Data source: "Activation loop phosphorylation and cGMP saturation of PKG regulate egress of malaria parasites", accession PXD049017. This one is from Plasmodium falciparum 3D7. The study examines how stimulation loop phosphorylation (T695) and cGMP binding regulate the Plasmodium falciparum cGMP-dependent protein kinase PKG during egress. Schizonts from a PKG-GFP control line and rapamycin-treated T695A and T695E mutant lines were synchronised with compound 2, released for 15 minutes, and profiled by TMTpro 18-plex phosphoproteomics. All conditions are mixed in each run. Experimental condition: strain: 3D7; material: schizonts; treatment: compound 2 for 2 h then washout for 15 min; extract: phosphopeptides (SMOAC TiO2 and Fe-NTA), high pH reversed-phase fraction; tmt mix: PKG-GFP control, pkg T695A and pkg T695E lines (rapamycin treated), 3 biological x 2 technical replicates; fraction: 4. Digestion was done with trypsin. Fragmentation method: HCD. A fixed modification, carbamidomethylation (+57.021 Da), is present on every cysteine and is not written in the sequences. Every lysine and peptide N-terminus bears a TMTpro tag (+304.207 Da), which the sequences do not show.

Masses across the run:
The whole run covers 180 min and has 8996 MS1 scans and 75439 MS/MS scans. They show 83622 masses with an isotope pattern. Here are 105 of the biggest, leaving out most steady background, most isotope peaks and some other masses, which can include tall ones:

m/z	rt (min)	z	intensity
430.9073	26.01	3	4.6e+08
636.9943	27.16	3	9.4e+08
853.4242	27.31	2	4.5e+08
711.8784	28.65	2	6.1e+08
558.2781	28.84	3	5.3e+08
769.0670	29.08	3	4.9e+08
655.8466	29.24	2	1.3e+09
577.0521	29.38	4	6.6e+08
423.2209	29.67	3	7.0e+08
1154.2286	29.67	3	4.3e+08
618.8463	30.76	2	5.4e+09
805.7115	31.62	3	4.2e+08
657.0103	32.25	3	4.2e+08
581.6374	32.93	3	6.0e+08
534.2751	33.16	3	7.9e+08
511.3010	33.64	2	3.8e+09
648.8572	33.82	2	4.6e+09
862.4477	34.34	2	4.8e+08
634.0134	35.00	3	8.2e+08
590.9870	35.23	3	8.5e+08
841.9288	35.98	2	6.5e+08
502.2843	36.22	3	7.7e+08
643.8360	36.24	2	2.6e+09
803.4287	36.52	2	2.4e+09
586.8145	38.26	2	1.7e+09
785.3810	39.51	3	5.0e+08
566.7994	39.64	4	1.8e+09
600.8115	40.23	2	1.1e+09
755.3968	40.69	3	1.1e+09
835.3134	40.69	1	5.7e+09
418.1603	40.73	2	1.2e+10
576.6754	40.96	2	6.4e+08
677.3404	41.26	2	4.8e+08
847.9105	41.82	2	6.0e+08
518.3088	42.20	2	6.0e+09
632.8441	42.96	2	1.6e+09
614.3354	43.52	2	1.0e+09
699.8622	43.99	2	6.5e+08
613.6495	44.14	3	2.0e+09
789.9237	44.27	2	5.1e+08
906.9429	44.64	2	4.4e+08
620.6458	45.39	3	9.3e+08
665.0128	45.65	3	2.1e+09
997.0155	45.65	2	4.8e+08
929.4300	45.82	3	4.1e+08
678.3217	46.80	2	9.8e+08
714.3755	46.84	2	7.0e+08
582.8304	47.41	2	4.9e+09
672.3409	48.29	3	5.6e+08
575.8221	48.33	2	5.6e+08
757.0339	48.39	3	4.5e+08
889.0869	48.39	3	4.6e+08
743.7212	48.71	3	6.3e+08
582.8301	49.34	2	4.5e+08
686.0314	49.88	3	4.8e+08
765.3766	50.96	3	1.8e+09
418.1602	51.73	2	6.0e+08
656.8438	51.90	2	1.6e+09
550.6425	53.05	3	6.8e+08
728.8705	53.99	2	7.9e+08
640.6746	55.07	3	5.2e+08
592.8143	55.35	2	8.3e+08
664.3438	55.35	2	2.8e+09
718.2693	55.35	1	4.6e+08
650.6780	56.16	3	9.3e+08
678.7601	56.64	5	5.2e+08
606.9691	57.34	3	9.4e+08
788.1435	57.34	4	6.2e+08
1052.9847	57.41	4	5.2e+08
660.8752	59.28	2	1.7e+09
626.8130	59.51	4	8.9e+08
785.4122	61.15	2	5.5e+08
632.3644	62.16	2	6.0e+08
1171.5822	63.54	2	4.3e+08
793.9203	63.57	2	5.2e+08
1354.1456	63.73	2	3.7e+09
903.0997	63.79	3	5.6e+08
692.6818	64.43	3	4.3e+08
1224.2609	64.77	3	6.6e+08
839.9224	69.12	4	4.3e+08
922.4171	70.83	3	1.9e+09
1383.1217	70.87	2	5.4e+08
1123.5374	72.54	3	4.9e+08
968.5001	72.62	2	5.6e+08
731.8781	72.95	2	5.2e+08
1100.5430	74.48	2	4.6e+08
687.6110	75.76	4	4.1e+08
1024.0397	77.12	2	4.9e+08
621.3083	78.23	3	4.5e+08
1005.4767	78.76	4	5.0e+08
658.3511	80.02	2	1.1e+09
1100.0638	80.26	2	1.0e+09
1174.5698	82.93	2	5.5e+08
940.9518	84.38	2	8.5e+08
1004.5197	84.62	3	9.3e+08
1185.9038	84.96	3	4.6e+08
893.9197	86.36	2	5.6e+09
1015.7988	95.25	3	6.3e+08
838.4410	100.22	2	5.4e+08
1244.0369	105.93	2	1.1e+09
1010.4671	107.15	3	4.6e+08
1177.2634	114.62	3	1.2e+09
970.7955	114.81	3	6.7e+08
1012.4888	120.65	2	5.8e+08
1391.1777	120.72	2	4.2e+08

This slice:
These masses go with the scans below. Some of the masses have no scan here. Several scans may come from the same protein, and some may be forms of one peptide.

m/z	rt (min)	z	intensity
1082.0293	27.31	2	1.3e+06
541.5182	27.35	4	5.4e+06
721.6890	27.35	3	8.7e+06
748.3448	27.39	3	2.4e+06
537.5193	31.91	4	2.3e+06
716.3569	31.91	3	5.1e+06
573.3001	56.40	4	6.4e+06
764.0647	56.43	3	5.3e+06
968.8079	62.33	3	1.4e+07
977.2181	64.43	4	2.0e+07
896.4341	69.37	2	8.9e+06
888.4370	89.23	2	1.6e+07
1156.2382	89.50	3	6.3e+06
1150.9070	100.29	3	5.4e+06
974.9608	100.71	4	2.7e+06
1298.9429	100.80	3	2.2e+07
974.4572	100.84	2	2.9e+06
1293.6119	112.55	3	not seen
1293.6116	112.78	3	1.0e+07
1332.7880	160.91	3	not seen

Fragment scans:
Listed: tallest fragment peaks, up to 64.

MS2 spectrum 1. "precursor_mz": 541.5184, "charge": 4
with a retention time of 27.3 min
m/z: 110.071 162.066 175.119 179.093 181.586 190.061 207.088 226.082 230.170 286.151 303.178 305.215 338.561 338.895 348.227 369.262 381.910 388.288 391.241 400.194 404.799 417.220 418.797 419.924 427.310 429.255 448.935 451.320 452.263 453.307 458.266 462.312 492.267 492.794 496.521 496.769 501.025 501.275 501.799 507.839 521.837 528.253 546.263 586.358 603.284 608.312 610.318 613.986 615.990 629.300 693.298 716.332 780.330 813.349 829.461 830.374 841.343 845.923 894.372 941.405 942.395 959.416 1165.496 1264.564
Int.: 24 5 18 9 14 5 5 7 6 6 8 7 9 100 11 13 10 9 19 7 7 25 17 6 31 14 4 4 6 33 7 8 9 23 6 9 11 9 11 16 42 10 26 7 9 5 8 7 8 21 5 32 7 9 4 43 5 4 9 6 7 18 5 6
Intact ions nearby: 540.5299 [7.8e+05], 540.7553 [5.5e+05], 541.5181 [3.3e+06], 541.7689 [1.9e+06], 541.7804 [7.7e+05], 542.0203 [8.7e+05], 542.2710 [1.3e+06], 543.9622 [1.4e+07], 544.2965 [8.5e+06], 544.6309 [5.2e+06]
Top candidate: KVS[+79.9663]HENSM[+15.9949]ENQR 99%
Source protein: Uncharacterized protein (PF3D7_1413700, Q8ILV8)
Annotation: 175.119: y1 | 303.178: y2 | 417.220: y3 | 546.263: y4 | 693.298: y5 | 780.330: y6 | 894.372: y7 | 369.262: b1^2+ | 418.797: b2^2+ | 286.151: y2-NH3 | 400.194: y3-NH3 | 528.253: y4-H2O | 629.300: y5-CH4SO | 716.332: y6-CH4SO | 830.374: y7-CH4SO | 959.416: y8-CH4SO | 453.307: b3-H3PO4^2+ | 521.837: b4-H3PO4^2+ | 586.358: b5-H3PO4^2+ | 110.071: Imm-H | 305.215: tag ion

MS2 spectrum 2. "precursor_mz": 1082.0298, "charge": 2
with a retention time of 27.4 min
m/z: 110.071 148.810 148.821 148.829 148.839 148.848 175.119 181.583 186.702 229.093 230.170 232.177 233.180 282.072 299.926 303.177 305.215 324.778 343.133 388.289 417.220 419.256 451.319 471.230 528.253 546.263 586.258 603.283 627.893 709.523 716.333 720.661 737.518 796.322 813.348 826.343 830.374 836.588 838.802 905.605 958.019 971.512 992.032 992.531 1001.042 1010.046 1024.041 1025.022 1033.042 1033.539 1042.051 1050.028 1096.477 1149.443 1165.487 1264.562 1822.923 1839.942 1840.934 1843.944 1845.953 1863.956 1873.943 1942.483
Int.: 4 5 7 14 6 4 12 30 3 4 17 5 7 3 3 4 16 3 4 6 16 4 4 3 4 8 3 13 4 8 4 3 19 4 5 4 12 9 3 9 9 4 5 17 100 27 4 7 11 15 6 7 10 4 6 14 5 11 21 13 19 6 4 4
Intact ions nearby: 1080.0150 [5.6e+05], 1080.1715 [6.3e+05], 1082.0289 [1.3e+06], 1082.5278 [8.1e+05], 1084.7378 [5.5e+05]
Same neutral mass as scan 1, in a different charge state and at about the same time. Shared peaks include that scan's y1, y2, y3 and y4.
Top candidate: KVS[+79.9663]HENSM[+15.9949]ENQR 80%; KVSHENS[+79.9663]M[+15.9949]ENQR 15%
The fragments leave the site open.
Source protein: Uncharacterized protein (PF3D7_1413700, Q8ILV8)
Annotation, assuming the first: 175.119: y1 | 303.177: y2 | 417.220: y3 | 546.263: y4 | 737.518: b1 | 836.588: b2 | 528.253: y4-H2O | 716.333: y6-CH4SO | 830.374: y7-CH4SO | 1096.477: y9-CH4SO | 905.605: b3-H3PO4 | 709.523: a1 | 1033.042: prec-H3PO4^2+ | 1050.028: prec-CH4SO^2+ | 110.071: Imm-H | 305.215: tag ion | 1033.539: prec-H3PO4^2+ isotope

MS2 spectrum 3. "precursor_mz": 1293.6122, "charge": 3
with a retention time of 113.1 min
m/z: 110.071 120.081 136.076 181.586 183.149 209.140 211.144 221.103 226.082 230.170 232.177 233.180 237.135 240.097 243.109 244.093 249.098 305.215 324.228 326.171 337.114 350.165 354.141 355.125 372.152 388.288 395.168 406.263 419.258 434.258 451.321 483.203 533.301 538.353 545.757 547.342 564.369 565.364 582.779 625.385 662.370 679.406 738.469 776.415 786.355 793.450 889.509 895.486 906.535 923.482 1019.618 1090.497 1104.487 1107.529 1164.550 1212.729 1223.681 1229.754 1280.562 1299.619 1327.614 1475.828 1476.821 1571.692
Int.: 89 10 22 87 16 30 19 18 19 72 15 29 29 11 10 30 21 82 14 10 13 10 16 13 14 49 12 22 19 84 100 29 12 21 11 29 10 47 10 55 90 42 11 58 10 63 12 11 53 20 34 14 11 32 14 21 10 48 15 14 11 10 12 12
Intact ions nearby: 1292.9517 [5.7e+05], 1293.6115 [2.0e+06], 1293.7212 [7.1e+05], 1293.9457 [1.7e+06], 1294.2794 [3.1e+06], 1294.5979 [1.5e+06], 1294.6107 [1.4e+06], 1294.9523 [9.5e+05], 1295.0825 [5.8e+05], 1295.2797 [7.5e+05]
Top candidate: ELDNFS[+79.9663]DGYNEQNEQHVMDPILLNNNK 98%
Source protein: Repetitive organellar protein (ROPE, O96133)
Annotation: 451.321: y1 | 565.364: y2 | 679.406: y3 | 793.450: y4 | 906.535: y5 | 1019.618: y6 | 1229.754: y8 | 1475.828: y10 | 434.258: b1 | 547.342: b2 | 662.370: b3 | 776.415: b4 | 923.482: b5 | 889.509: y5-NH3 | 1212.729: y8-NH3 | 1107.529: b7-H3PO4 | 1164.550: b8-H3PO4 | 1327.614: b9-H3PO4 | 406.263: a1 | 895.486: a5 | 183.149: internal PI-CO | 209.140: internal HV-CO | 211.144: internal PI | 226.082: internal NE-H2O | 237.135: internal HV | 243.109: internal QN | 244.093: internal NE | 324.228: internal PIL | 326.171: internal DPI | 354.141: internal NEQ-H2O | 372.152: internal NEQ | 395.168: internal EQH | 483.203: internal HVMD | 110.071: Imm-H | 120.081: Imm-F | 136.076: Imm-Y | 305.215: tag ion | 1476.821: y10 isotope

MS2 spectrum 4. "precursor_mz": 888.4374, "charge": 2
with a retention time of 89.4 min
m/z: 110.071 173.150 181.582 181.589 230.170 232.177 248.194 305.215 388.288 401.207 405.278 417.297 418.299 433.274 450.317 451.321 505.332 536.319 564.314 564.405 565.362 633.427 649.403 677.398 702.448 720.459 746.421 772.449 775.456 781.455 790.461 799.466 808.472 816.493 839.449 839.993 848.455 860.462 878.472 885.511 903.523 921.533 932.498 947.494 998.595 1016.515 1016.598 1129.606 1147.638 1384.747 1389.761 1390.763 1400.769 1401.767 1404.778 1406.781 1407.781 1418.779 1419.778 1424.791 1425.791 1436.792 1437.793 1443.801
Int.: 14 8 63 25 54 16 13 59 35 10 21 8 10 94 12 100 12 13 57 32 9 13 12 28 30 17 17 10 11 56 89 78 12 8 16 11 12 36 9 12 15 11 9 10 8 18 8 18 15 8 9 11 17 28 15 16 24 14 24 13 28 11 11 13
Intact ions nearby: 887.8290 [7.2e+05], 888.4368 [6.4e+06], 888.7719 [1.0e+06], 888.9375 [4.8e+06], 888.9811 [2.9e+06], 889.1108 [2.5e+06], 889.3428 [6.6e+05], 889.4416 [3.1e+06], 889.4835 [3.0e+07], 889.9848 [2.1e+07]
Top candidate: QMLS[+79.9663]NSS[+79.9663]LK 80%; QMLSNS[+79.9663]S[+79.9663]LK 15%
The fragments leave the site open.
Source protein: Eukaryotic translation initiation factor 5B (PF3D7_0607000, C6KSR8)
Annotation, assuming the first: 451.321: y1 | 564.405: y2 | 433.274: b1 | 564.314: b2 | 677.398: b3 | 633.427: y3-H3PO4 | 720.459: y4-H3PO4 | 401.207: y4-NH3^2+ | 746.421: b4-H3PO4 | 860.462: b5-H3PO4 | 947.494: b6-H3PO4 | 405.278: a1 | 536.319: a2 | 649.403: a3 | 839.449: prec-H3PO4^2+ | 305.215: tag ion

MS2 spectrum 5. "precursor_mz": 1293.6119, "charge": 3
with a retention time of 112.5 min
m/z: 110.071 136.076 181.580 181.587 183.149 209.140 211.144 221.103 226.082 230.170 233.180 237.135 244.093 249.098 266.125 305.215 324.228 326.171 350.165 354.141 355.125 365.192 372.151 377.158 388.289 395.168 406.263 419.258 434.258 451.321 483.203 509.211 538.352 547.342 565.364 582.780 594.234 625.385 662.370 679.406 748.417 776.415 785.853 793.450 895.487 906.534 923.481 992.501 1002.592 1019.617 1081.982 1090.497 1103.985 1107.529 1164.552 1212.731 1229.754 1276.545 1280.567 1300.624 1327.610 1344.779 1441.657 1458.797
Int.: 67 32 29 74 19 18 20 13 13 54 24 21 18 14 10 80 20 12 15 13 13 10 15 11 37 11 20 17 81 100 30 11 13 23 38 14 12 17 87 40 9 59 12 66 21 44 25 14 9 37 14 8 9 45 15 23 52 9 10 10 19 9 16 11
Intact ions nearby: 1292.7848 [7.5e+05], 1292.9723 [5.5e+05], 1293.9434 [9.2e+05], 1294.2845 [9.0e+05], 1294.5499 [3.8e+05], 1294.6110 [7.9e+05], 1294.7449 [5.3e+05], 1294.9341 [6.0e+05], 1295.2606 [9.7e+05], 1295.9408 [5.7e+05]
Same precursor as scan 3. Shared peaks include that scan's b5, y1, y2, y3, y4, y5, y6 and y8.
Top candidate: ELDNFS[+79.9663]DGYNEQNEQHVMDPILLNNNK 99%
Source protein: Repetitive organellar protein (ROPE, O96133)
Annotation: 451.321: y1 | 565.364: y2 | 679.406: y3 | 793.450: y4 | 906.534: y5 | 1019.617: y6 | 1229.754: y8 | 1344.779: y9 | 434.258: b1 | 547.342: b2 | 662.370: b3 | 776.415: b4 | 923.481: b5 | 1002.592: y6-NH3 | 1212.731: y8-NH3 | 1458.797: y10-NH3 | 992.501: b6-H3PO4 | 1107.529: b7-H3PO4 | 1164.552: b8-H3PO4 | 1327.610: b9-H3PO4 | 1441.657: b10-H3PO4 | 1103.985: b16-H3PO4^2+ | 1276.545: b19-H3PO4^2+ | 406.263: a1 | 748.417: a4 | 895.487: a5 | 183.149: internal PI-CO | 209.140: internal HV-CO | 211.144: internal PI | 226.082: internal NE-H2O | 237.135: internal HV | 244.093: internal NE | 266.125: internal QH | 324.228: internal PIL | 326.171: internal DPI | 354.141: internal NEQ-H2O | 365.192: internal QHV | 372.151: internal NEQ | 377.158: internal EQH-H2O | 395.168: internal EQH | 483.203: internal HVMD | 509.211: internal NEQH | 110.071: Imm-H | 136.076: Imm-Y | 305.215: tag ion

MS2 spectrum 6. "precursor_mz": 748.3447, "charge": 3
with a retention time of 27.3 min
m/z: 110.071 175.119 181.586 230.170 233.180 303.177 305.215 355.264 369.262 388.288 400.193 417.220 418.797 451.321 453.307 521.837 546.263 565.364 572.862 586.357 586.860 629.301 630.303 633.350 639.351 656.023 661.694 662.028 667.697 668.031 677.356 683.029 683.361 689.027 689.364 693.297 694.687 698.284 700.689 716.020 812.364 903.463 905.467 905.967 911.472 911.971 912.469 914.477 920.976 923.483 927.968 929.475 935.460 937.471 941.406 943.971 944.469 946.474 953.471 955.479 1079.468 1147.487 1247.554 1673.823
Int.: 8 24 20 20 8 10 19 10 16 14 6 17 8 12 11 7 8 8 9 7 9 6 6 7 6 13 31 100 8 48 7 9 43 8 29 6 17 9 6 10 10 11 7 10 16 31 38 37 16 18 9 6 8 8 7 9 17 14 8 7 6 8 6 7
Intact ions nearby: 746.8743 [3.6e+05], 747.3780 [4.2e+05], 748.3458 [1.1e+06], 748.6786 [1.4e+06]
Compared with scan 1, this peptide measures about 79.97 Da heavier. Shared peaks include scan 1's b1^2+, b2^2+, y1, y2, y3, y4 and y5.
Top candidate: KVS[+79.9663]HENS[+79.9663]M[+15.9949]ENQR 99%
Source protein: Uncharacterized protein (PF3D7_1413700, Q8ILV8)
Annotation: 175.119: y1 | 303.177: y2 | 417.220: y3 | 546.263: y4 | 693.297: y5 | 369.262: b1^2+ | 418.797: b2^2+ | 400.193: y3-NH3 | 629.301: y5-CH4SO | 453.307: b3-H3PO4^2+ | 521.837: b4-H3PO4^2+ | 586.357: b5-H3PO4^2+ | 683.361: b6-H2O^2+ | 110.071: Imm-H | 305.215: tag ion | 586.860: b5-H3PO4^2+ isotope

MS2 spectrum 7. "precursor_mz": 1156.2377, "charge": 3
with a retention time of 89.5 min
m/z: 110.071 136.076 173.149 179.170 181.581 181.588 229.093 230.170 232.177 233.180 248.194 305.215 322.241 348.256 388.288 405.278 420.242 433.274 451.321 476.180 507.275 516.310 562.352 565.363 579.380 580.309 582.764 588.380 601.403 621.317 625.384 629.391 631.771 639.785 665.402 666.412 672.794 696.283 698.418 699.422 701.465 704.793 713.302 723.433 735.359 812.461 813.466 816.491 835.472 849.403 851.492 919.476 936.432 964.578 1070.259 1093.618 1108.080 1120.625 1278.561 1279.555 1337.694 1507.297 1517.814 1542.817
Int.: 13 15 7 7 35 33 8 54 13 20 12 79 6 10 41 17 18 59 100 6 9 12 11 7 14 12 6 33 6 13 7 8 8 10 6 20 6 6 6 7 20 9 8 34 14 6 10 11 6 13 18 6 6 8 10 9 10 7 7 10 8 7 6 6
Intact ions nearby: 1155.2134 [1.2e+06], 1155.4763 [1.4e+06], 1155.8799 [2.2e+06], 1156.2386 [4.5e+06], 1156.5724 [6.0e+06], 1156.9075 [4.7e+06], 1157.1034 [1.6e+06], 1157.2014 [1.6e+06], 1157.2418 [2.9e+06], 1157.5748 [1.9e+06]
Top candidate: QM[+15.9949]LS[+79.9663]NS[+79.9663]SLKLNEEDELQGSQK 45%; QM[+15.9949]LS[+79.9663]NSS[+79.9663]LKLNEEDELQGSQK 40%; QM[+15.9949]LSNS[+79.9663]S[+79.9663]LKLNEEDELQGSQK 10%
The fragments leave the site open.
Source protein: Eukaryotic translation initiation factor 5B (PF3D7_0607000, C6KSR8)
Annotation, assuming the first: 451.321: y1 | 579.380: y2 | 666.412: y3 | 723.433: y4 | 851.492: y5 | 964.578: y6 | 1093.618: y7 | 1337.694: y9 | 433.274: b1 | 580.309: b2 | 562.352: y2-NH3 | 516.310: b2-CH4SO | 629.391: b3-CH4SO | 405.278: a1 | 665.402: a3 | 305.215: tag ion

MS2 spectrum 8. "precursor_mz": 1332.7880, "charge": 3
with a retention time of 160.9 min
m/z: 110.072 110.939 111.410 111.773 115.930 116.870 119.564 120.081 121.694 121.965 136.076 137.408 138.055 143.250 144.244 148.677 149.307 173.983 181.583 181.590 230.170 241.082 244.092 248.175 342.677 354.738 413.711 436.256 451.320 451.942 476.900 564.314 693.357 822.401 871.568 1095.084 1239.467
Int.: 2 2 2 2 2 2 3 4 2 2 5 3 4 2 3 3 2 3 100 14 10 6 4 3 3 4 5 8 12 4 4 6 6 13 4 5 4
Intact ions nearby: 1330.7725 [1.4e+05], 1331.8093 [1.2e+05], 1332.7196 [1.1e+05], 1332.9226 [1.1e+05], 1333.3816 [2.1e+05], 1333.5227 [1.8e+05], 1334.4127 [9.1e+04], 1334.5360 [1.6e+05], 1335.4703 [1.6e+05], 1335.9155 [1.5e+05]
Top candidate: unidentified

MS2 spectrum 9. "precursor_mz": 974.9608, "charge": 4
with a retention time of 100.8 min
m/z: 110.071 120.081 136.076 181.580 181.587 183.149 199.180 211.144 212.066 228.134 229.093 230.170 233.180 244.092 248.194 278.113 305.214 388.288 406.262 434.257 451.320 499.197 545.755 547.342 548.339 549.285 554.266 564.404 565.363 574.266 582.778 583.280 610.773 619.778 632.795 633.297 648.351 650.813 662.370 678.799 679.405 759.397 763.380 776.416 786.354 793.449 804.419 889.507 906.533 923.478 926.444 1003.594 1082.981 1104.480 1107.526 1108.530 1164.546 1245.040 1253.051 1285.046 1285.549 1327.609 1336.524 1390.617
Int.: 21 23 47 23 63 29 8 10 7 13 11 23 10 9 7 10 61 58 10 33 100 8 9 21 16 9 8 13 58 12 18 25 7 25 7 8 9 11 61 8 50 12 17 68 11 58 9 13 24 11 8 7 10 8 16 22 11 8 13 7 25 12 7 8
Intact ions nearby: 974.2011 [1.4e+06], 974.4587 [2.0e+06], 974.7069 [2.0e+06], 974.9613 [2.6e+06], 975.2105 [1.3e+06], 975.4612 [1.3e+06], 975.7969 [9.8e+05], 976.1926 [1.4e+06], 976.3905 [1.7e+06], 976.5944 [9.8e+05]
Top candidate: ELDNFS[+79.9663]DGYNEQNEQHVM[+15.9949]DPILLNNNK at M+2 65%; ELDNFS[+79.9663]DGYNEQN[+0.9840]EQHVM[+15.9949]DPILLNNNK at M+1 15%; ELDNFS[+79.9663]DGYN[+0.9840]EQNEQHVM[+15.9949]DPILLNNNK at M+1 10%
Either deamidation, or the instrument picked a heavier isotope.
Source protein: Repetitive organellar protein (ROPE, O96133)
Annotation, assuming the first: 451.320: y1 | 565.363: y2 | 679.405: y3 | 793.449: y4 | 906.533: y5 | 434.257: b1 | 547.342: b2 | 662.370: b3 | 776.416: b4 | 923.478: b5 | 548.339: y2-NH3 | 889.507: y5-NH3 | 1107.526: b7-H3PO4 | 1164.546: b8-H3PO4 | 1327.609: b9-H3PO4 | 406.262: a1 | 183.149: internal PI-CO | 211.144: internal PI | 228.134: internal LN | 229.093: internal NN | 244.092: internal NE | 278.113: internal YN | 499.197: internal HVM[+15.9949]D | 110.071: Imm-H | 120.081: Imm-F | 136.076: Imm-Y | 305.214: tag ion | 1108.530: b7-H3PO4 isotope

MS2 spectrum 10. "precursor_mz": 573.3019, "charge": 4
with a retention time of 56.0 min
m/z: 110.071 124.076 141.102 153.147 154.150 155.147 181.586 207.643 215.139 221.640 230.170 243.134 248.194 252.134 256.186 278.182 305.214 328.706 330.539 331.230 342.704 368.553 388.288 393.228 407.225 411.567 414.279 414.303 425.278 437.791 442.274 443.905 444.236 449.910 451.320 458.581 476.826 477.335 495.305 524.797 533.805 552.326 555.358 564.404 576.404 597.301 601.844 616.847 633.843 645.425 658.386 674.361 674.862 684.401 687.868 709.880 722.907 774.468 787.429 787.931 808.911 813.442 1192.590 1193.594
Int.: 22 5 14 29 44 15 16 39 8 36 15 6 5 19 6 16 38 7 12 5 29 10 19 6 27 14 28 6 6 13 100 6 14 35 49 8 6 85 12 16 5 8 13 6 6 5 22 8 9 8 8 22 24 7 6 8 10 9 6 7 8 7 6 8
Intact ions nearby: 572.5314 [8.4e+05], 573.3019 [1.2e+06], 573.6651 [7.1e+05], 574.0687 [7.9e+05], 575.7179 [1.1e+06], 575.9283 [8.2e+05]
Top candidate: HLEEIS[+79.9663]NM[+15.9949]SERIK 55%; HLEEISNM[+15.9949]S[+79.9663]ERIK 45%
The fragments leave the site open.
Source protein: Vacuolar protein sorting-associated protein 46, putative (PF3D7_0906100, Q8I388)
Annotation, assuming the first: 451.320: y1 | 564.404: y2 | 425.278: y4^2+ | 442.274: b1 | 221.640: b1^2+ | 555.358: b2 | 278.182: b2^2+ | 684.401: b3 | 342.704: b3^2+ | 813.442: b4 | 407.225: b4^2+ | 633.843: y8-H3PO4^2+ | 414.279: a1 | 110.071: Imm-H | 305.214: tag ion

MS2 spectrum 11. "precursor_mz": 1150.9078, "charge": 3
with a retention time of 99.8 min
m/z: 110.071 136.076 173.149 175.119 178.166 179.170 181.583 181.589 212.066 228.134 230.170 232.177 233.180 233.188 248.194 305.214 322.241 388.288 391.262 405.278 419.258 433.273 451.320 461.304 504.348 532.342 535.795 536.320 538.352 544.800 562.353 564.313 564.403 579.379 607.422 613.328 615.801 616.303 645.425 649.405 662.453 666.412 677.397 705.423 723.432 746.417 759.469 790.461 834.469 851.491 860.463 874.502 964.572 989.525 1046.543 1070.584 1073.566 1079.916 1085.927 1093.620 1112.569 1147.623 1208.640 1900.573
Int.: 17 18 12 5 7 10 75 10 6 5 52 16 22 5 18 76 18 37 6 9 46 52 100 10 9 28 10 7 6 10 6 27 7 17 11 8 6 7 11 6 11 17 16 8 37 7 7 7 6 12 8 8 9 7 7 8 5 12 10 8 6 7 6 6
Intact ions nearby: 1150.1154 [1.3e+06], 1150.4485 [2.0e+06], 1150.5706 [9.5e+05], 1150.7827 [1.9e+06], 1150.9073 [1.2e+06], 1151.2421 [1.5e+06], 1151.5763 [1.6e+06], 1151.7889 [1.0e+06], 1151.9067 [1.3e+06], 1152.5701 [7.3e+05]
Top candidate: QMLS[+79.9663]NS[+79.9663]SLKLNEEDELQGSQK 50%; QMLS[+79.9663]NSS[+79.9663]LKLNEEDELQGSQK 35%; QMLSNS[+79.9663]S[+79.9663]LKLNEEDELQGSQK 10%
The fragments leave the site open.
Source protein: Eukaryotic translation initiation factor 5B (PF3D7_0607000, C6KSR8)
Annotation, assuming the first: 451.320: y1 | 579.379: y2 | 666.412: y3 | 723.432: y4 | 851.491: y5 | 964.572: y6 | 1093.620: y7 | 1208.640: y8 | 433.273: b1 | 564.313: b2 | 677.397: b3 | 562.353: y2-NH3 | 705.423: y4-H2O | 834.469: y5-NH3 | 746.417: b4-H3PO4 | 860.463: b5-H3PO4 | 405.278: a1 | 536.320: a2 | 649.405: a3 | 305.214: tag ion

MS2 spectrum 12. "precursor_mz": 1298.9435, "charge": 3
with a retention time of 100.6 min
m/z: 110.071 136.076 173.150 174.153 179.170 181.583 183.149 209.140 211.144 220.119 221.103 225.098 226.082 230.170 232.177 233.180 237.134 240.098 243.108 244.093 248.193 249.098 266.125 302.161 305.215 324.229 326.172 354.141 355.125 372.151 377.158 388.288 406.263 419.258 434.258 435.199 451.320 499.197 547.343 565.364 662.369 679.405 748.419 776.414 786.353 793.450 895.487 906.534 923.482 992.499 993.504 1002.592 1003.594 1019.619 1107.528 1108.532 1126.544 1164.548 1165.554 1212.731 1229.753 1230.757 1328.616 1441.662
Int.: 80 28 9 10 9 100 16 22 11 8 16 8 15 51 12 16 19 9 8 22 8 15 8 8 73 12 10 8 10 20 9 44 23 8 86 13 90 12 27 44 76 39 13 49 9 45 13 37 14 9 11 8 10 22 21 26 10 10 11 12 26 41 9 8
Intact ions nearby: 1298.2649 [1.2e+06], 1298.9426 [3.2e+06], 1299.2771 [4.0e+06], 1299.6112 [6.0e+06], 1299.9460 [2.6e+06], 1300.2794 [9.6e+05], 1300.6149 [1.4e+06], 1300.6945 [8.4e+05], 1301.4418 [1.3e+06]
Against scan 3, the neutral mass is about 15.99 Da heavier. Shared peaks include scan 3's b5, y1, y2, y3, y4, y5, y6 and y8.
Top candidate: ELDNFS[+79.9663]DGYNEQNEQHVM[+15.9949]DPILLNNNK 98%
Source protein: Repetitive organellar protein (ROPE, O96133)
Annotation: 451.320: y1 | 565.364: y2 | 679.405: y3 | 793.450: y4 | 906.534: y5 | 1019.619: y6 | 1229.753: y8 | 434.258: b1 | 547.343: b2 | 662.369: b3 | 776.414: b4 | 923.482: b5 | 1002.592: y6-NH3 | 1212.731: y8-NH3 | 992.499: b6-H3PO4 | 1107.528: b7-H3PO4 | 1164.548: b8-H3PO4 | 1441.662: b10-H3PO4 | 406.263: a1 | 748.419: a4 | 895.487: a5 | 183.149: internal PI-CO | 209.140: internal HV-CO | 211.144: internal PI | 226.082: internal NE-H2O | 237.134: internal HV | 243.108: internal QN | 244.093: internal NE | 266.125: internal QH | 324.229: internal PIL | 326.172: internal DPI | 354.141: internal NEQ-H2O | 372.151: internal NEQ | 499.197: internal HVM[+15.9949]D | 110.071: Imm-H | 136.076: Imm-Y | 305.215: tag ion | 993.504: b6-H3PO4 isotope | 1003.594: y6-NH3 isotope | 1108.532: b7-H3PO4 isotope | 1165.554: b8-H3PO4 isotope

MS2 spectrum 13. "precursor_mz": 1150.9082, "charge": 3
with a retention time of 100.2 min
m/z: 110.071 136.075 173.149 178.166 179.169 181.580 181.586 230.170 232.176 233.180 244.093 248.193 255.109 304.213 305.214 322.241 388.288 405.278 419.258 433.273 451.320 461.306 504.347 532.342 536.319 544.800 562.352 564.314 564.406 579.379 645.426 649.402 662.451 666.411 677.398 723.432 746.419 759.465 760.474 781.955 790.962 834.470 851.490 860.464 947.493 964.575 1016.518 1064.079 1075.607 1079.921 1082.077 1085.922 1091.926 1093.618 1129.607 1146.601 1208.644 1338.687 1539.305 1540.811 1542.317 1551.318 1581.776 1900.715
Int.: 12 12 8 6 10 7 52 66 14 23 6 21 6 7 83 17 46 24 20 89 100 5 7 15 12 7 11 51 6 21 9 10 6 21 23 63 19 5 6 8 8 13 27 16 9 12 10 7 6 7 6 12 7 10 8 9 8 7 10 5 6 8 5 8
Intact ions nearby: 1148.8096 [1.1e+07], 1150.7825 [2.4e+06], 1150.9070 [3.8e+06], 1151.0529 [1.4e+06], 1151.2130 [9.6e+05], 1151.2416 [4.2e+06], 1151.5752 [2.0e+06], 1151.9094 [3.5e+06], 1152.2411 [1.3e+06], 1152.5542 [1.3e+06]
Top candidate: QMLS[+79.9663]NSS[+79.9663]LKLNEEDELQGSQK 80%; QMLSNS[+79.9663]S[+79.9663]LKLNEEDELQGSQK 15%; QMLS[+79.9663]NS[+79.9663]SLKLNEEDELQGSQK 5%
The fragments leave the site open.
Source protein: Eukaryotic translation initiation factor 5B (PF3D7_0607000, C6KSR8)
Annotation, assuming the first: 451.320: y1 | 579.379: y2 | 666.411: y3 | 723.432: y4 | 851.490: y5 | 964.575: y6 | 1093.618: y7 | 1208.644: y8 | 433.273: b1 | 564.314: b2 | 677.398: b3 | 562.352: y2-NH3 | 834.470: y5-NH3 | 1075.607: y7-H2O | 746.419: b4-H3PO4 | 860.464: b5-H3PO4 | 947.493: b6-H3PO4 | 405.278: a1 | 536.319: a2 | 649.402: a3 | 244.093: internal NE | 305.214: tag ion

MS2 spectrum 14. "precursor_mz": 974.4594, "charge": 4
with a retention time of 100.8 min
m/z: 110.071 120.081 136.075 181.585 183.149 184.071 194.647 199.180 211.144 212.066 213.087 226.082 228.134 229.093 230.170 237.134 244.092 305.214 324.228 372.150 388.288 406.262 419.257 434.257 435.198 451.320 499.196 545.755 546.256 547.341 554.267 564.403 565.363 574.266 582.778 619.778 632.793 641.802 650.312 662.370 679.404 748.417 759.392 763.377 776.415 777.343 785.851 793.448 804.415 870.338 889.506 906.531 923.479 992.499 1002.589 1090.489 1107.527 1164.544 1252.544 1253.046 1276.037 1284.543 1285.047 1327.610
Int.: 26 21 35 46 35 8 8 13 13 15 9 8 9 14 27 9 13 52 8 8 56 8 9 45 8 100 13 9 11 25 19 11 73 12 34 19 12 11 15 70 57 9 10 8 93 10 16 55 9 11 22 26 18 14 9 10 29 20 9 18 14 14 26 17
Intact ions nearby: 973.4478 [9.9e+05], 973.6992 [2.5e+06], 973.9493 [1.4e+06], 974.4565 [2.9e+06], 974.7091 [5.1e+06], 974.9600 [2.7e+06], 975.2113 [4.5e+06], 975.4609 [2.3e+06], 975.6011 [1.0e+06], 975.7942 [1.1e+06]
Same neutral mass as scan 12, at another charge and at about the same time. Recurring here: that scan's b3, b4, b5, y1, y2, y3, y4 and y5.
Top candidate: ELDNFS[+79.9663]DGYNEQNEQHVM[+15.9949]DPILLNNNK 99%
Source protein: Repetitive organellar protein (ROPE, O96133)
Annotation: 451.320: y1 | 565.363: y2 | 679.404: y3 | 793.448: y4 | 906.531: y5 | 434.257: b1 | 547.341: b2 | 662.370: b3 | 776.415: b4 | 923.479: b5 | 889.506: y5-NH3 | 1002.589: y6-NH3 | 992.499: b6-H3PO4 | 1107.527: b7-H3PO4 | 1164.544: b8-H3PO4 | 1327.610: b9-H3PO4 | 1284.543: b19-H3PO4^2+ | 406.262: a1 | 748.417: a4 | 183.149: internal PI-CO | 211.144: internal PI | 213.087: internal DP | 226.082: internal NE-H2O | 228.134: internal LN | 229.093: internal NN | 237.134: internal HV | 244.092: internal NE | 324.228: internal PIL | 372.150: internal NEQ | 499.196: internal HVM[+15.9949]D | 110.071: Imm-H | 120.081: Imm-F | 136.075: Imm-Y | 305.214: tag ion | 1285.047: b19-H3PO4^2+ isotope

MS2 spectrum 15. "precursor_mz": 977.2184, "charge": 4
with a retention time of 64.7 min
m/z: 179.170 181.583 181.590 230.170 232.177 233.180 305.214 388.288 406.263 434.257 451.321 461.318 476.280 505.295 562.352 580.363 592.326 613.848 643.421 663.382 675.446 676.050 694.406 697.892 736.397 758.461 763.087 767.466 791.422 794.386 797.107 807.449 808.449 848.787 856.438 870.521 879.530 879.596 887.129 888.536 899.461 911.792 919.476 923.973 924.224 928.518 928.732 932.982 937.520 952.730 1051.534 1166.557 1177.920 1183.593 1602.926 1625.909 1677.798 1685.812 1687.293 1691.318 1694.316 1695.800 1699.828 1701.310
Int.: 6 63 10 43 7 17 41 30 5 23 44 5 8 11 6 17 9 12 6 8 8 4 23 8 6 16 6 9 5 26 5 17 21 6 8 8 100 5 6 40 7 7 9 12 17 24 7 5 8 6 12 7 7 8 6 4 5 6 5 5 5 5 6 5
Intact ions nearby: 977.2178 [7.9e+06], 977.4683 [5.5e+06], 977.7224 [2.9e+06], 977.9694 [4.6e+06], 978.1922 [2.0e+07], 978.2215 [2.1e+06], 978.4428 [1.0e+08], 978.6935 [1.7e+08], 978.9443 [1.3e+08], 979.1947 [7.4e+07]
Top candidate: EASSDKVS[+79.9663]KES[+79.9663]FNEEDNENNEK 99%
Source protein: Repetitive organellar protein (ROPE, O96133)
Annotation: 451.321: y1 | 580.363: y2 | 694.406: y3 | 808.449: y4 | 1051.534: y6 | 1166.557: y7 | 434.257: b1 | 505.295: b2 | 592.326: b3 | 794.386: b5 | 613.848: b6^2+ | 663.382: b7^2+ | 562.352: y2-H2O | 791.422: y4-NH3 | 919.476: y5-H2O | 697.892: b8-H3PO4^2+ | 406.263: a1 | 952.730: prec-H3PO4^4+ | 305.214: tag ion

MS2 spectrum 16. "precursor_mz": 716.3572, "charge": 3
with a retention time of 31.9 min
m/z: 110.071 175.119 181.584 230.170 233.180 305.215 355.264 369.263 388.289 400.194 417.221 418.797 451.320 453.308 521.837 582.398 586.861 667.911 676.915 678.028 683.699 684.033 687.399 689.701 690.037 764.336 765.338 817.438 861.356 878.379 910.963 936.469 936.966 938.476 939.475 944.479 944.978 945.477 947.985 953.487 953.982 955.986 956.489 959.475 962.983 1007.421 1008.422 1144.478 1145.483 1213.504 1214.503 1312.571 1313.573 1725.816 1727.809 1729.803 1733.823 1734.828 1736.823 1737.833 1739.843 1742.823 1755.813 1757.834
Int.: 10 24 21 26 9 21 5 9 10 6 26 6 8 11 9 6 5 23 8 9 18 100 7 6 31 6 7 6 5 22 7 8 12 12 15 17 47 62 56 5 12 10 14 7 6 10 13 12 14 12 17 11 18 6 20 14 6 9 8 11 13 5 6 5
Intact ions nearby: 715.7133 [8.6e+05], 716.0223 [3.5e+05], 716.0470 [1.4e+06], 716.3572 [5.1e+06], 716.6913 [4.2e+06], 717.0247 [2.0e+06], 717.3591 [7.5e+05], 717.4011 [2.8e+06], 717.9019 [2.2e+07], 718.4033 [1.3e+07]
Relative to scan 1, this peptide measures about 15.99 Da lighter. Recurring here: scan 1's b1^2+, b2^2+, y1 and y3. Shifted by that mass: that scan's y6 to 764.336, y7 to 878.379.
Top candidate: KVS[+79.9663]HENSMENQR 99%
Source protein: Uncharacterized protein (PF3D7_1413700, Q8ILV8)
Annotation: 175.119: y1 | 417.221: y3 | 764.336: y6 | 878.379: y7 | 1007.421: y8 | 1144.478: y9 | 369.263: b1^2+ | 418.797: b2^2+ | 400.194: y3-NH3 | 861.356: y7-NH3 | 1213.504: y10-H3PO4 | 1312.571: y11-H3PO4 | 453.308: b3-H3PO4^2+ | 521.837: b4-H3PO4^2+ | 683.699: prec-H3PO4^3+ | 110.071: Imm-H | 305.215: tag ion | 1145.483: y9 isotope | 1214.503: y10-H3PO4 isotope | 1313.573: y11-H3PO4 isotope

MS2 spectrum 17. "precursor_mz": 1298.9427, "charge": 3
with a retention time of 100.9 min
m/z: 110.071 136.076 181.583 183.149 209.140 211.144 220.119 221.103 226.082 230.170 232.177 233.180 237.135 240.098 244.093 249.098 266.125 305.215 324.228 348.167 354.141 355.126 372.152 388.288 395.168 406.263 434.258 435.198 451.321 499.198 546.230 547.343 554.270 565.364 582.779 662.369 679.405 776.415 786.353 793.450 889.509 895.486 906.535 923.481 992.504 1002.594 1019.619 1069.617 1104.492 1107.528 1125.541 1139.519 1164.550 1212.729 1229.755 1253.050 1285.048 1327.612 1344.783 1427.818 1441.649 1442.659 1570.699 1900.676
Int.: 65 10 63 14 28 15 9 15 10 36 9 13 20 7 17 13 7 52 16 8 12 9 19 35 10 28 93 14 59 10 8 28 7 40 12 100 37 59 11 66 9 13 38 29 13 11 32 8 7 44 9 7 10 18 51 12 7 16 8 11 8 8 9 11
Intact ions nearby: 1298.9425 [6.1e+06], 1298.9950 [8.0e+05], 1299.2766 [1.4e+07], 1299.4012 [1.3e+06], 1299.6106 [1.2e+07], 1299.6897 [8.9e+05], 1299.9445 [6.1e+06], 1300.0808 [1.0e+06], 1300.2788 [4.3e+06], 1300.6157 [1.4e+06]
The same neutral mass as scan 14, in a different charge state and at about the same time. The peaks in common include that scan's b3, b4, b5, y1, y2, y3, y4 and y5.
Top candidate: ELDNFS[+79.9663]DGYNEQNEQHVM[+15.9949]DPILLNNNK 99%
Source protein: Repetitive organellar protein (ROPE, O96133)
Annotation: 451.321: y1 | 565.364: y2 | 679.405: y3 | 793.450: y4 | 906.535: y5 | 1019.619: y6 | 1229.755: y8 | 1344.783: y9 | 434.258: b1 | 547.343: b2 | 662.369: b3 | 776.415: b4 | 923.481: b5 | 889.509: y5-NH3 | 1002.594: y6-NH3 | 1212.729: y8-NH3 | 1427.818: y10-CH4SO | 992.504: b6-H3PO4 | 1107.528: b7-H3PO4 | 1164.550: b8-H3PO4 | 1327.612: b9-H3PO4 | 1441.649: b10-H3PO4 | 1570.699: b11-H3PO4 | 406.263: a1 | 895.486: a5 | 183.149: internal PI-CO | 209.140: internal HV-CO | 211.144: internal PI | 226.082: internal NE-H2O | 237.135: internal HV | 244.093: internal NE | 266.125: internal QH | 324.228: internal PIL | 354.141: internal NEQ-H2O | 372.152: internal NEQ | 395.168: internal EQH | 499.198: internal HVM[+15.9949]D | 110.071: Imm-H | 136.076: Imm-Y | 305.215: tag ion | 1442.659: b10-H3PO4 isotope

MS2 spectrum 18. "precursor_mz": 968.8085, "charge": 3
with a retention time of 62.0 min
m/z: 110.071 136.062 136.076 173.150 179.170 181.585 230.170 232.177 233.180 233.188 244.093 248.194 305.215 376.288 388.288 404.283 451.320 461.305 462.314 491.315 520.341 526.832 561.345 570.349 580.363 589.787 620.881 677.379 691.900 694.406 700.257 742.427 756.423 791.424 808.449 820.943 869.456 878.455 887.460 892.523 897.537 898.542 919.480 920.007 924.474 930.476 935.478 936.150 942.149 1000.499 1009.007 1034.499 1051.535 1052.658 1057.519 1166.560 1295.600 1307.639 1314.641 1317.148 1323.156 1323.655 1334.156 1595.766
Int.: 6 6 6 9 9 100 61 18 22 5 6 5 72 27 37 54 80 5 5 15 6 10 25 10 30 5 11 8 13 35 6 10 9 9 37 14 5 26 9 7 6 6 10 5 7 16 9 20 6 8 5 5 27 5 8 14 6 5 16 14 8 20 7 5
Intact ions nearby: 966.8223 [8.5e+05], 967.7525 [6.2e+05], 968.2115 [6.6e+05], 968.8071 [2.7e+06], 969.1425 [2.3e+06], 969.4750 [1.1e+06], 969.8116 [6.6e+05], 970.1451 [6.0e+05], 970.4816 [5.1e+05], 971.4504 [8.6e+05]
Compared with scan 15, the neutral mass is about 1001.44 Da lighter. The peaks in common include scan 15's y1, y2, y3, y4, y6 and y7.
Top candidate: VSKES[+79.9663]FNEEDNENNEK 99%
Source protein: Repetitive organellar protein (ROPE, O96133)
Annotation: 451.320: y1 | 580.363: y2 | 694.406: y3 | 808.449: y4 | 1051.535: y6 | 1166.560: y7 | 1295.600: y8 | 404.283: b1 | 491.315: b2 | 462.314: b3^2+ | 1052.658: b4 | 526.832: b4^2+ | 677.379: y3-NH3 | 791.424: y4-NH3 | 919.480: y5-H2O | 1034.499: y6-NH3 | 561.345: b5-H3PO4^2+ | 691.900: b7-H3PO4^2+ | 756.423: b8-H3PO4^2+ | 820.943: b9-H3PO4^2+ | 878.455: b10-H3PO4^2+ | 935.478: b11-H3PO4^2+ | 376.288: a1 | 936.150: prec-H3PO4^3+ | 244.093: internal NE | 520.341: internal SK | 305.215: tag ion

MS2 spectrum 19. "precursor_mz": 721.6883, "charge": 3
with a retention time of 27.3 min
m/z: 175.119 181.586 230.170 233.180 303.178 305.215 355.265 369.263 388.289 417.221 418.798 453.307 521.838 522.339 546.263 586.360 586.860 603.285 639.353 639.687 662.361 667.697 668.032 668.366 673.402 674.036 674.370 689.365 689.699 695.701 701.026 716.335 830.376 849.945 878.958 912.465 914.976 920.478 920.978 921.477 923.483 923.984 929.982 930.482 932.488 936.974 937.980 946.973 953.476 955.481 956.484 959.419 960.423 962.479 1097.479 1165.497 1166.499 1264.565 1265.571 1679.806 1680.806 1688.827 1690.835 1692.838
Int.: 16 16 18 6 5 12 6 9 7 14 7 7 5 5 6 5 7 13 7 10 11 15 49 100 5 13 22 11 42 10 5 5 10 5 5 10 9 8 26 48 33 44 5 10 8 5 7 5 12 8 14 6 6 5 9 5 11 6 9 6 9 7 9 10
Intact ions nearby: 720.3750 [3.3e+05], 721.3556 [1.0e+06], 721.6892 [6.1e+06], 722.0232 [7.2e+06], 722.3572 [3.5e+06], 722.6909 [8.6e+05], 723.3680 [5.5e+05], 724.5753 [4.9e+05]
Same neutral mass as scan 1, in a different charge state and at about the same time. The peaks in common include that scan's b1^2+, b2^2+, y1, y2, y3 and y4.
Top candidate: KVS[+79.9663]HENSM[+15.9949]ENQR 90%
Source protein: Uncharacterized protein (PF3D7_1413700, Q8ILV8)
Annotation: 175.119: y1 | 303.178: y2 | 417.221: y3 | 546.263: y4 | 369.263: b1^2+ | 418.798: b2^2+ | 716.335: y6-CH4SO | 830.376: y7-CH4SO | 959.419: y8-CH4SO | 453.307: b3-H3PO4^2+ | 521.838: b4-H3PO4^2+ | 586.360: b5-H3PO4^2+ | 305.215: tag ion | 522.339: b4-H3PO4^2+ isotope | 586.860: b5-H3PO4^2+ isotope | 960.423: y8-CH4SO isotope

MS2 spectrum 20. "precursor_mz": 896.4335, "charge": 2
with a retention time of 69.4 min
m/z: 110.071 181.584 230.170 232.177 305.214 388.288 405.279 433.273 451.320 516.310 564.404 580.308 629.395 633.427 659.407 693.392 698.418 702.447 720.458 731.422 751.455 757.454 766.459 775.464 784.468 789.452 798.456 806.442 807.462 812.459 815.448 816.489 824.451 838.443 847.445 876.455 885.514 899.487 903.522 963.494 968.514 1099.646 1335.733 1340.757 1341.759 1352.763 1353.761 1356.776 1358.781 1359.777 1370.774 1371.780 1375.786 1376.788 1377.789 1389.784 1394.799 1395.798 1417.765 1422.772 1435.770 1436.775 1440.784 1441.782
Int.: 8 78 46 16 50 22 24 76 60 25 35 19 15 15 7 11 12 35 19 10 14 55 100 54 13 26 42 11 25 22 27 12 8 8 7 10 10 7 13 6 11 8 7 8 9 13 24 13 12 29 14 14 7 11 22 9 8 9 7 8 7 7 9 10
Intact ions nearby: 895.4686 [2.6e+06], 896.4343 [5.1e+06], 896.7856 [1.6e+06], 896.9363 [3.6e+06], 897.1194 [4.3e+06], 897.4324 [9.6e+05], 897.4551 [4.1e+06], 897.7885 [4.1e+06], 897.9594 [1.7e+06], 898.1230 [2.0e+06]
Top candidate: QM[+15.9949]LS[+79.9663]NSS[+79.9663]LK 95%
Source protein: Eukaryotic translation initiation factor 5B (PF3D7_0607000, C6KSR8)
Annotation: 451.320: y1 | 564.404: y2 | 433.273: b1 | 580.308: b2 | 693.392: b3 | 633.427: y3-H3PO4 | 720.458: y4-H3PO4 | 516.310: b2-CH4SO | 629.395: b3-CH4SO | 876.455: b5-H3PO4 | 963.494: b6-H3PO4 | 405.279: a1 | 847.445: prec-H3PO4^2+ | 305.214: tag ion

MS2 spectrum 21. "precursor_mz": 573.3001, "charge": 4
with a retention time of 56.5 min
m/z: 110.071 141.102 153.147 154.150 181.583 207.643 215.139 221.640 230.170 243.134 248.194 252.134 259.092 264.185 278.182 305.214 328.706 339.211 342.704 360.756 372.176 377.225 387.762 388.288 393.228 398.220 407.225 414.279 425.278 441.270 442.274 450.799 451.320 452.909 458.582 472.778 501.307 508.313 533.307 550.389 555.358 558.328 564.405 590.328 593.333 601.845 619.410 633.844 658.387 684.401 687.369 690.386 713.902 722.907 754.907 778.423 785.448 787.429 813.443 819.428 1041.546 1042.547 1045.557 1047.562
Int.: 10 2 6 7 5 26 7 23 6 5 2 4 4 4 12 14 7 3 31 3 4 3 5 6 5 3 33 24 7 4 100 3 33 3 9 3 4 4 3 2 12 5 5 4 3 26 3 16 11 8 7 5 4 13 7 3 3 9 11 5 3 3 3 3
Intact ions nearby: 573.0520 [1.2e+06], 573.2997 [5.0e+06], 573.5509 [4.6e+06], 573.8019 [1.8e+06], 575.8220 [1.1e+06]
Top candidate: HLEEISNM[+15.9949]S[+79.9663]ERIK 95%
Source protein: Vacuolar protein sorting-associated protein 46, putative (PF3D7_0906100, Q8I388)
Annotation: 451.320: y1 | 564.405: y2 | 360.756: y3^2+ | 425.278: y4^2+ | 442.274: b1 | 221.640: b1^2+ | 555.358: b2 | 278.182: b2^2+ | 684.401: b3 | 342.704: b3^2+ | 813.443: b4 | 407.225: b4^2+ | 533.307: y6-H3PO4^2+ | 590.328: y7-H3PO4^2+ | 633.844: y8-H3PO4^2+ | 690.386: y9-H3PO4^2+ | 754.907: y10-H3PO4^2+ | 819.428: y11-H3PO4^2+ | 398.220: b4-H2O^2+ | 414.279: a1 | 785.448: a4 | 215.139: internal LE-CO | 243.134: internal LE | 259.092: internal EE | 372.176: internal LEE | 110.071: Imm-H | 305.214: tag ion

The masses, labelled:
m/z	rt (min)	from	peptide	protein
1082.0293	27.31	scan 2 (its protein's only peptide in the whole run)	KVS[+79.9663]HENSM[+15.9949]ENQR (site uncertain)	Uncharacterized protein (Q8ILV8) (rests on one peptide)
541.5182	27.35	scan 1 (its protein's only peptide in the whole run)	KVS[+79.9663]HENSM[+15.9949]ENQR	Uncharacterized protein (Q8ILV8) (rests on one peptide)
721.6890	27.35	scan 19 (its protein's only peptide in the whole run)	KVS[+79.9663]HENSM[+15.9949]ENQR	Uncharacterized protein (Q8ILV8) (rests on one peptide)
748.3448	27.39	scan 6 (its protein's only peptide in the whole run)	KVS[+79.9663]HENS[+79.9663]M[+15.9949]ENQR	Uncharacterized protein (Q8ILV8) (rests on one peptide)
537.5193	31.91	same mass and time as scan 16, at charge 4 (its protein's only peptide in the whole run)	KVS[+79.9663]HENSMENQR	Uncharacterized protein (Q8ILV8) (rests on one peptide)
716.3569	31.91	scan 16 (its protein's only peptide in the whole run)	KVS[+79.9663]HENSMENQR	Uncharacterized protein (Q8ILV8) (rests on one peptide)
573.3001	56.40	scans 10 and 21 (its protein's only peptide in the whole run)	HLEEISNM[+15.9949]S[+79.9663]ERIK	Vacuolar protein sorting-associated protein 46, putative (Q8I388) (rests on one peptide)
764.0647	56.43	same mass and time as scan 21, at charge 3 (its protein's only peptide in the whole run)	HLEEISNM[+15.9949]S[+79.9663]ERIK	Vacuolar protein sorting-associated protein 46, putative (Q8I388) (rests on one peptide)
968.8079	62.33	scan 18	VSKES[+79.9663]FNEEDNENNEK	ROPE
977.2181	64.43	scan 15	EASSDKVS[+79.9663]KES[+79.9663]FNEEDNENNEK	ROPE
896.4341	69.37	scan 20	QM[+15.9949]LS[+79.9663]NSS[+79.9663]LK	Eukaryotic translation initiation factor 5B (C6KSR8)
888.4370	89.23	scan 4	QMLS[+79.9663]NSS[+79.9663]LK (site uncertain)	Eukaryotic translation initiation factor 5B (C6KSR8)
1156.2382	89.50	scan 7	QM[+15.9949]LS[+79.9663]NS[+79.9663]SLKLNEEDELQGSQK (site uncertain)	Eukaryotic translation initiation factor 5B (C6KSR8)
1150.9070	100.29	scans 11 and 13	QMLS[+79.9663]NSS[+79.9663]LKLNEEDELQGSQK (site uncertain)	Eukaryotic translation initiation factor 5B (C6KSR8)
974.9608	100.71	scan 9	ELDNFS[+79.9663]DGYNEQNEQHVM[+15.9949]DPILLNNNK at M+2 (uncertain)	ROPE
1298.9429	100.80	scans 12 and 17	ELDNFS[+79.9663]DGYNEQNEQHVM[+15.9949]DPILLNNNK	ROPE
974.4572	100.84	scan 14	ELDNFS[+79.9663]DGYNEQNEQHVM[+15.9949]DPILLNNNK	ROPE
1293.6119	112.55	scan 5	ELDNFS[+79.9663]DGYNEQNEQHVMDPILLNNNK	ROPE
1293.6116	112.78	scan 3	ELDNFS[+79.9663]DGYNEQNEQHVMDPILLNNNK	ROPE
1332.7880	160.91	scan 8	unknown	-

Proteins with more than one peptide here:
- Scans 3, 5, 9, 12, 14, 15, 17 and 18: 3 peptides of Repetitive organellar protein (ROPE, O96133). These scans cover residues 13-34 and 1802-1828 of its 1979 residues.
- Scans 4, 7, 11, 13 and 20: 2 peptides of Eukaryotic translation initiation factor 5B (PF3D7_0607000, C6KSR8). These scans cover residues 278-298 of its 977 residues.